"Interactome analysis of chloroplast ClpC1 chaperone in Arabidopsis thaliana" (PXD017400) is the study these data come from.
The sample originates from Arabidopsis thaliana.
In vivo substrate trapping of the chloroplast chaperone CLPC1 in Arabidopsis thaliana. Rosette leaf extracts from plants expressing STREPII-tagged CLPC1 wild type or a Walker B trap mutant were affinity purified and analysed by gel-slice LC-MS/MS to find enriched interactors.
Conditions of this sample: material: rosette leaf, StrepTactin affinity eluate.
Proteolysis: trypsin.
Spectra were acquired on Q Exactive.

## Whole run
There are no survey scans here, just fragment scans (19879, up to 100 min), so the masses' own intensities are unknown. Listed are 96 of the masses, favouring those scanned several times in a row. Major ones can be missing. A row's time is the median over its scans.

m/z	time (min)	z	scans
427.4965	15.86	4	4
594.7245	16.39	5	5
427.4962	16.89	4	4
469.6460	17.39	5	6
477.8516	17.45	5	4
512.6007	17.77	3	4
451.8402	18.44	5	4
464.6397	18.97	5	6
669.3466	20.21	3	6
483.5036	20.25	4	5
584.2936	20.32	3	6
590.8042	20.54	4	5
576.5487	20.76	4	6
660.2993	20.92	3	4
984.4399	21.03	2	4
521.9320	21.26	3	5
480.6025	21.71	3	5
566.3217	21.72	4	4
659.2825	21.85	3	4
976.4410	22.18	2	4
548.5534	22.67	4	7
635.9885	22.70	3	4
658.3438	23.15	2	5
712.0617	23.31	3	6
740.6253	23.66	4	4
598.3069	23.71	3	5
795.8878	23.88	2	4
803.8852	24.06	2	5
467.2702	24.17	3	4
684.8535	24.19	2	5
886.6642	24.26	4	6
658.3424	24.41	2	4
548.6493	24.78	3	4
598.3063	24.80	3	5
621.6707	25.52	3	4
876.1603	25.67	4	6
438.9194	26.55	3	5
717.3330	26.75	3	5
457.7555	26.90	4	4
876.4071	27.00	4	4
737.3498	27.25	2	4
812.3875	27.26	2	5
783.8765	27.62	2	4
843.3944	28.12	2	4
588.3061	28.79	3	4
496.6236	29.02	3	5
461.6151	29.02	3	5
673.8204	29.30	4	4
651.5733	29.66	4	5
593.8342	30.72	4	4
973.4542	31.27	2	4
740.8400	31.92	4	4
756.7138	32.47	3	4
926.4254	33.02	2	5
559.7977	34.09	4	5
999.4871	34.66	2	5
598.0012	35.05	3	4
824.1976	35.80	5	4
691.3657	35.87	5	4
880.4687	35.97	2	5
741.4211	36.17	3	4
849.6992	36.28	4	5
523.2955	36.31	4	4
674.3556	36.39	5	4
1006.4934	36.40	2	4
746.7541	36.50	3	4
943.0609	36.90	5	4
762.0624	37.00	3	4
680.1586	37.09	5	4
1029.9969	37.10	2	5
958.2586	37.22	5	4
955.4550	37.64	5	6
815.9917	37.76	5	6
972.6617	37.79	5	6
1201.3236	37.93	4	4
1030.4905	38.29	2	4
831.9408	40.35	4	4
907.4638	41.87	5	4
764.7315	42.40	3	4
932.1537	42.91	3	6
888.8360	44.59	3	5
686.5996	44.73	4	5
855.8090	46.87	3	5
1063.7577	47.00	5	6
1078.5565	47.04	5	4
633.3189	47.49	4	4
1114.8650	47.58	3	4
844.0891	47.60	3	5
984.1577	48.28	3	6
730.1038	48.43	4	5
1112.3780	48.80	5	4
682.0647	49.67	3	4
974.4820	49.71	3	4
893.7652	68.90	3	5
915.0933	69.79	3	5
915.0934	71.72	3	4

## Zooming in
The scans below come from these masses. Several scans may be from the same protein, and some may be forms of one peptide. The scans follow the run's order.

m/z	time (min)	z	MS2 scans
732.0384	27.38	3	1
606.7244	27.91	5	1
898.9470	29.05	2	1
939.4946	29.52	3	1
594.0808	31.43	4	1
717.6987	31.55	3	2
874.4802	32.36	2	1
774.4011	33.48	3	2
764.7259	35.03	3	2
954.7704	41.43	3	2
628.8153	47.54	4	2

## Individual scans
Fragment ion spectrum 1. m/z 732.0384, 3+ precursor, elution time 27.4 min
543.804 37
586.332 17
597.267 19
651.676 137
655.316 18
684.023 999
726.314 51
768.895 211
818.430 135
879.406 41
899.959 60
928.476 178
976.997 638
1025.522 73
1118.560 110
Peak assignments: 543.80 y_10++, 768.90 y_14++, 818.43 y_15++ +V, 899.96 y_16++ +Y, 928.48 y_17++ +G, 977.00 y_18++ +P, 1025.52 y_19++ +P, 684.02 y_19+++
Top hit: GSPPGYVGYTEGGQLTEAVRR (90%)

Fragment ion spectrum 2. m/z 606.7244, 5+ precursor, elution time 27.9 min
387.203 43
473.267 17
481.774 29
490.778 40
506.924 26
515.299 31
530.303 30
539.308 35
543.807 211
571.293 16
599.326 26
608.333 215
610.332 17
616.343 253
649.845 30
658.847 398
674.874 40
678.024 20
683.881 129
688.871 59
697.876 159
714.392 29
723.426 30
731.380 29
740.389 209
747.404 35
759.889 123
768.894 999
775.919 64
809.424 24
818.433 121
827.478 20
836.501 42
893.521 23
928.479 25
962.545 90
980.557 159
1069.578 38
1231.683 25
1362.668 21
Peak assignments: 515.30 y_9++, 543.81 y_10++ +G, 608.33 y_11++ +E, 658.85 y_12++ +T, 740.39 y_13++ +Y, 768.89 y_14++ +G, 818.43 y_15++ +V, 928.48 y_17++ +GY, 610.33 b_5, 723.43 b_6 +L, 836.50 b_7 +I, 893.52 b_8 +G, 980.56 b_9 +S, 490.78 b_9++, 539.31 b_10++ +P, 1231.68 b_12 +PG, 616.34 b_12++, 697.88 b_13++ +Y, 747.40 b_14++ +V, 775.92 b_15++ +G, 714.39 y_6-NH3, 827.48 y_7-NH3, 1069.58 y_10-NH3, 599.33 y_11-H2O++, 649.85 y_12-H2O++, 731.38 y_13-H2O++, 759.89 y_14-H2O++, 809.42 y_15-H2O++, 962.55 b_9-H2O, 481.77 b_9-H2O++, 530.30 b_10-H2O++, 688.87 b_13-H2O++, 571.29 int(PPGYVG)
Top hit: [Carbamidomethyl]-HTVSKLIGSPPGYVGYTEGGQLTEAVRR (40%) / HTVSK[Carbamidomethyl]LIGSPPGYVGYTEGGQLTEAVRR (25%) / H[Carbamidomethyl]TVSKLIGSPPGYVGYTEGGQLTEAVRR (10%)
The fragments leave the site open.

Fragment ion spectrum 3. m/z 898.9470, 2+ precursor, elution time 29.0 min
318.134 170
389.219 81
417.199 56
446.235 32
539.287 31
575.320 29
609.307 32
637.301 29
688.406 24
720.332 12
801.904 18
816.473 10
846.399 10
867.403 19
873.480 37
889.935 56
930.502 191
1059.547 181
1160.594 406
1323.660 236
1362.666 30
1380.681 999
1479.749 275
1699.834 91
Peak assignments: 575.32 y_5, 688.41 y_6 +L, 873.48 y_8 +GQ, 930.50 y_9 +G, 1059.55 y_10 +E, 1160.59 y_11 +T, 1323.66 y_12 +Y, 1380.68 y_13 +G, 1479.75 y_14 +V, 1699.83 y_16 +GY, 637.30 b_6, 1362.67 y_13-H2O, 720.33 b_7-H2O, 609.31 a_6, 889.94 parent-H2O++
Top hit: PGYVGYTEGGQLTEAVR (99%)

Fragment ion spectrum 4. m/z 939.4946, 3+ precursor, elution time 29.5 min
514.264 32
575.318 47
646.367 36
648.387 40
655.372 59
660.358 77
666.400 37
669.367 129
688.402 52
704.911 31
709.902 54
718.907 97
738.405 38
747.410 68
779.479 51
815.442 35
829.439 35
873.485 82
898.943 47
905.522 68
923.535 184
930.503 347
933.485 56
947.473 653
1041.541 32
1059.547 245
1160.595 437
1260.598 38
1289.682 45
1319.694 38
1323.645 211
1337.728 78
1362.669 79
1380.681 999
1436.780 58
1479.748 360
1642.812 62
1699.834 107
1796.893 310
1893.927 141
Against scan 3, this peptide measures about 1019.58 Da heavier. The peaks in common include scan 3's y_6, y_8, y_9, y_10, y_11, y_13, y_14 and y_16.
Peak assignments: 575.32 y_5, 688.40 y_6 +L, 873.49 y_8 +GQ, 930.50 y_9 +G, 1059.55 y_10 +E, 1160.60 y_11 +T, 1380.68 y_13 +GY, 1479.75 y_14 +V, 1642.81 y_15 +Y, 1699.83 y_16 +G, 1796.89 y_17 +P, 898.94 y_17++, 1893.93 y_18 +P, 947.47 y_18++, 1289.68 y_25++, 666.40 b_6, 779.48 b_7 +I, 923.54 b_9 +GS, 1337.73 b_13, 669.37 b_13++, 718.91 b_14++ +V, 747.41 b_15++ +G, 1041.54 y_10-H2O, 1362.67 y_13-H2O, 648.39 b_6-H2O, 905.52 b_9-H2O, 660.36 b_13-H2O++, 709.90 b_14-H2O++, 738.41 b_15-H2O++, 933.49 parent-H2O+++, 514.26 int(PPGYV)
Top hit: HTVSKLIGSPPGYVGYTEGGQLTEAVR (99%)

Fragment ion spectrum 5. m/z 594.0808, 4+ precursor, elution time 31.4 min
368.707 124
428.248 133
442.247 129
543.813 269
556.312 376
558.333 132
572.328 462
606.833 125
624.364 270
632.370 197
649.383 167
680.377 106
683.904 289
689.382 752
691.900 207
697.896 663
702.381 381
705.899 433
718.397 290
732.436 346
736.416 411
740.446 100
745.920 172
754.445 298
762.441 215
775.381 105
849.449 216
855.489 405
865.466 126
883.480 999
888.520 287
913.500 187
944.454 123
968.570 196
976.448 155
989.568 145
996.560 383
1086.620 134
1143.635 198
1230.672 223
Peak assignments: 732.44 y_7, 888.52 y_9 +GV, 989.57 y_10 +T, 1086.62 y_11 +P, 543.81 y_11++, 689.38 y_14++ +FSG, 745.92 y_15++ +I, 649.38 b_6, 736.42 b_7 +S, 368.71 b_7++, 883.48 b_8 +F, 442.25 b_8++, 996.56 b_9 +I, 1143.64 b_10 +F, 572.33 b_10++, 1230.67 b_11 +S, 680.38 y_14-H2O++, 718.40 b_7-H2O, 865.47 b_8-H2O, 606.83 b_11-H2O++, 855.49 a_8, 968.57 a_9
Top hit: PNRPIASFIFSGPTGVGKSELAK (90%)

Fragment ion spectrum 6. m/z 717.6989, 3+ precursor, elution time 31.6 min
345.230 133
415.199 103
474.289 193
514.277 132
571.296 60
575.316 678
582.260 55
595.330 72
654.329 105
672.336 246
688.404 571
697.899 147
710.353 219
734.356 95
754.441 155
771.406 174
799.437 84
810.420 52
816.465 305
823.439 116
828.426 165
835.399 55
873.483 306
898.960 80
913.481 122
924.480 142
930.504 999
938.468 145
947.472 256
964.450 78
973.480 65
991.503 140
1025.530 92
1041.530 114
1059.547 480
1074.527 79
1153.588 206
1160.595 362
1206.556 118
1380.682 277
Compared with scan 3, this peptide measures about 354.20 Da heavier. Shared peaks include that scan's y_5, y_6, y_8, y_9, y_10, y_11 and y_13. Shifted by that mass: that scan's b_6 to 991.50 (b_10 here).
Peak assignments: 345.23 y_3 +AVR, 575.32 y_5 +TE, 688.40 y_6 +L, 816.47 y_7 +Q, 873.48 y_8 +G, 930.50 y_9 +G, 1059.55 y_10 +E, 1160.60 y_11 +T, 1380.68 y_13 +GY, 898.96 y_17++, 947.47 y_18++ +P, 672.34 b_7, 771.41 b_8 +V, 828.43 b_9 +G, 991.50 b_10 +Y, 799.44 y_7-NH3, 913.48 y_9-NH3, 1041.53 y_10-H2O, 938.47 y_18-H2O++, 654.33 b_7-H2O, 810.42 b_9-H2O, 973.48 b_10-H2O, 1074.53 b_11-H2O, 415.20 int(PPGY)
Top hit: IGSPPGYVGYTEGGQLTEAVR (99%)

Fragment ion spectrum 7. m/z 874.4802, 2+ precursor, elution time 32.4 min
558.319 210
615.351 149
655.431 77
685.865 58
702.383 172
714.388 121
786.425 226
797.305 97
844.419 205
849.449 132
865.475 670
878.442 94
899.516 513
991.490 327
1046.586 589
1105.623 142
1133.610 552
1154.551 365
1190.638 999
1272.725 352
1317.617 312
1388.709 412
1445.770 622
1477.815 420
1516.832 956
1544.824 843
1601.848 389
Peak assignments: 558.32 y_6, 615.35 y_7 +G, 702.38 y_8 +S, 849.45 y_9 +F, 1477.82 y_15, 786.43 b_7, 899.52 b_8 +I, 1046.59 b_9 +F, 1133.61 b_10 +S, 1190.64 b_11 +G, 1445.77 b_14 +PTG, 1544.82 b_15 +V, 1601.85 b_16 +G, 685.87 b_13-H2O++, 714.39 b_14-H2O++, 1105.62 a_10, 1516.83 a_15, 865.48 parent-H2O++
Top hit: NRPIASFIFSGPTGVGK (99%)

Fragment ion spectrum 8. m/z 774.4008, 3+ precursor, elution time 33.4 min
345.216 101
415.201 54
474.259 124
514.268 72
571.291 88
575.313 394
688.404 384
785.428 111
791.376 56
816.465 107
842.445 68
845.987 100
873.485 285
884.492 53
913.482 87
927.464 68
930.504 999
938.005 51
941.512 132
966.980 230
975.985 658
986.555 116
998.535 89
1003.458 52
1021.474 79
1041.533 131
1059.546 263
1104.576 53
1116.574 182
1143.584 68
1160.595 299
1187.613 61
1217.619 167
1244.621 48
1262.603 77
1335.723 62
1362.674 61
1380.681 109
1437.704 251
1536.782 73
Against scan 6, this peptide measures about 170.11 Da heavier. The peaks in common include that scan's y_5, y_6, y_7, y_8 and y_9. Shifted by that mass: that scan's b_8 to 941.51 (b_10 here).
Peak assignments: 575.31 y_5, 688.40 y_6 +L, 816.47 y_7 +Q, 873.49 y_8 +G, 930.50 y_9 +G, 1116.57 y_10 +E[Carbamidomethyl], 1217.62 y_11 +T, 1380.68 y_12 +Y, 1437.70 y_13 +G, 1536.78 y_14 +V, 927.46 y_17++ +PGY, 975.99 y_18++ +P, 785.43 b_8, 884.49 b_9 +V, 941.51 b_10 +G, 1104.58 b_11 +Y, 913.48 y_9-NH3, 1362.67 y_12-H2O, 966.98 y_18-H2O++, 1187.61 b_12-H2O, 415.20 int(PPGY), 514.27 int(PPGYV), 571.29 int(PPGYVG)
Top hit: LIGSPPGYVGYTE[Carbamidomethyl]GGQLTEAVR (65%)

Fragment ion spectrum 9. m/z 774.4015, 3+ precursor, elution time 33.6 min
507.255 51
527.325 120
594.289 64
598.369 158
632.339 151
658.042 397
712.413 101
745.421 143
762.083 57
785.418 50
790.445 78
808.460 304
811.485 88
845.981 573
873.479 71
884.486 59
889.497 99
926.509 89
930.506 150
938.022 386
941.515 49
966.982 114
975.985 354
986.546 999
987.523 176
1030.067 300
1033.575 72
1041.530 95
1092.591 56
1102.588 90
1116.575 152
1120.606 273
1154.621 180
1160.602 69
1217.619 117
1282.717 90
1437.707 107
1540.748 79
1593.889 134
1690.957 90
Peak assignments: 632.34 y_5, 745.42 y_6 +L, 873.48 y_7 +Q, 930.51 y_8 +G, 987.52 y_9 +G, 1116.58 y_10 +E, 1217.62 y_11 +T, 1437.71 y_13 +GY, 975.99 y_18++, 785.42 b_8, 884.49 b_9 +V, 941.52 b_10 +G, 966.98 y_18-H2O++
Top hit: LIGSPPGYVGYTEGGQLTE[Carbamidomethyl]AVR (70%)

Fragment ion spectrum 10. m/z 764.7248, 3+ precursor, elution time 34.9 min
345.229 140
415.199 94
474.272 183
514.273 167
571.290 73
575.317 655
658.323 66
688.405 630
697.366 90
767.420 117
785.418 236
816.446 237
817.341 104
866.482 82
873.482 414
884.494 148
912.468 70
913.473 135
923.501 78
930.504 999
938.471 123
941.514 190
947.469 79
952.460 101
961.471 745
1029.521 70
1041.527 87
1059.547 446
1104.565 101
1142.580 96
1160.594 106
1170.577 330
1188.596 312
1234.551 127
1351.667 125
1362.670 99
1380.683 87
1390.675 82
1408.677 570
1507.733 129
Relative to scan 6, this peptide measures about 141.08 Da heavier. Shared peaks include that scan's y_3, y_5, y_6, y_7, y_8, y_9 and y_10.
Peak assignments: 345.23 y_3 +AVR, 474.27 y_4 +E, 575.32 y_5 +T, 688.41 y_6 +L, 816.45 y_7 +Q, 873.48 y_8 +G, 930.50 y_9 +G, 1059.55 y_10 +E, 1188.60 y_11 +T[Formyl], 1351.67 y_12 +Y, 1408.68 y_13 +G, 1507.73 y_14 +V, 961.47 y_18++, 785.42 b_8, 884.49 b_9 +V, 941.51 b_10 +G, 1104.57 b_11 +Y, 1362.67 b_13 +T[Formyl]E, 913.47 y_9-NH3, 1041.53 y_10-H2O, 1170.58 y_11-H2O, 1390.68 y_13-H2O, 952.46 y_18-H2O++, 767.42 b_8-H2O, 866.48 b_9-H2O, 923.50 b_10-H2O, 415.20 int(PPGY), 571.29 int(PPGYVG)
Top hit: LIGSPPGYVGYT[Formyl]EGGQLTEAVR (90%)

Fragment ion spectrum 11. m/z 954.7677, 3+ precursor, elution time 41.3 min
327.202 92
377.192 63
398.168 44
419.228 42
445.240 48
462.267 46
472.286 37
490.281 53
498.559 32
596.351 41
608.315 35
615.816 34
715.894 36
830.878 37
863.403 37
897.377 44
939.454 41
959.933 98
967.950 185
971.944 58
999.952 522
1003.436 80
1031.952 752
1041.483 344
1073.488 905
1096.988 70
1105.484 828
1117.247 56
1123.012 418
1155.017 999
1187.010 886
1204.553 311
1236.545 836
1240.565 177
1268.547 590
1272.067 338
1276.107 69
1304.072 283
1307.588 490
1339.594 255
Peak assignments: 830.88 y_13++, 959.93 y_15++ +EE, 1003.44 y_16++ +S, 1031.95 y_17++ +G, 1105.48 y_18++ +F, 1187.01 y_19++ +Y, 1268.55 y_20++ +Y, 1304.07 y_21++ +A, 1339.59 y_22++ +A, 327.20 b_4, 1073.49 b_10, 999.95 y_17-CH4SO++, 1096.99 y_18-NH3++, 1155.02 y_19-CH4SO++, 1236.55 y_20-CH4SO++, 1272.07 y_21-CH4SO++, 1307.59 y_22-CH4SO++, 419.23 int(LAAY)
Top hit: ALAAYYFGSEEAM[Oxidation]IRLDM[Oxidation]SEFMER (40%) / ALAAYYFGSEEAMIRLDM[Oxidation]SEFM[Oxidation]ER (40%) / ALAAYYFGSEEAM[Oxidation]IRLDMSEFM[Oxidation]ER (5%)
The fragments leave the site open.

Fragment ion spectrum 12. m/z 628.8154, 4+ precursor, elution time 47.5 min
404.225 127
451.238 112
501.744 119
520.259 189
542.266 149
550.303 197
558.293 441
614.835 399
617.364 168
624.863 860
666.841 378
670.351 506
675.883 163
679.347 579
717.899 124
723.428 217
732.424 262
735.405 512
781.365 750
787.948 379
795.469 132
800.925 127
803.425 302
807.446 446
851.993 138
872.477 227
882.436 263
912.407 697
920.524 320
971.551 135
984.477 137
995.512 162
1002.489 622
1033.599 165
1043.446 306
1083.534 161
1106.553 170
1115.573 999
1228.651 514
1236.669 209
Peak assignments: 1002.49 y_9, 501.74 y_9++, 1115.57 y_10 +L, 558.29 y_10++, 1228.65 y_11 +I, 614.84 y_11++, 735.41 y_13++ +LQ, 800.93 y_14++ +M, 520.26 b_5, 781.37 b_7 +FN, 912.41 b_8 +M, 1043.45 b_9 +M, 984.48 y_9-H2O, 670.35 y_12-NH3++
Top hit: AHPDVFNMMLQILED[Dehydrated]GRLTDSK (25%) / AHPDVFNMMLQILE[Dehydrated]DGRLTDSK (10%)
The fragments leave the site open.

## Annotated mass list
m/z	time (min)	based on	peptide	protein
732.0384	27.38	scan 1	GSPPGYVGYTEGGQLTEAVRR	CLPC1 (or a close relative)
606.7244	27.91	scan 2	[Carbamidomethyl]-HTVSKLIGSPPGYVGYTEGGQLTEAVRR (only a guess)	CLPC1 (or a close relative), if the peptide is right
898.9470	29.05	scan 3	PGYVGYTEGGQLTEAVR	CLPC1 (or a close relative)
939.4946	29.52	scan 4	HTVSKLIGSPPGYVGYTEGGQLTEAVR	CLPC1 (or a close relative)
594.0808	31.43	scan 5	PNRPIASFIFSGPTGVGKSELAK	CLPC1 (or a close relative)
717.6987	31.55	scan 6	IGSPPGYVGYTEGGQLTEAVR	CLPC1 (or a close relative)
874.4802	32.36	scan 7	NRPIASFIFSGPTGVGK	CLPC1 (or a close relative)
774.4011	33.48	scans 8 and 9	LIGSPPGYVGYTEGGQLTE[Carbamidomethyl]AVR (uncertain)	CLPC1 (or a close relative), if the peptide is right
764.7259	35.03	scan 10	LIGSPPGYVGYT[Formyl]EGGQLTEAVR	CLPC1 (or a close relative)
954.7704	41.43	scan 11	ALAAYYFGSEEAM[Oxidation]IRLDM[Oxidation]SEFMER (site uncertain)	CLPC1 (or a close relative)
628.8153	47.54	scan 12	AHPDVFNMMLQILED[Dehydrated]GRLTDSK (only a guess)	CLPC1 (or a close relative), if the peptide is right

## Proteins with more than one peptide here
- Scans 1, 3, 4, 5, 6, 7, 10 and 11: 8 peptides of Chaperone protein ClpC1, chloroplastic (CLPC1, Q9FI56). These scans cover residues 634-708 of its 929 residues. Each could also come from a close relative. Scans 2, 8, 9 and 12 may belong here too.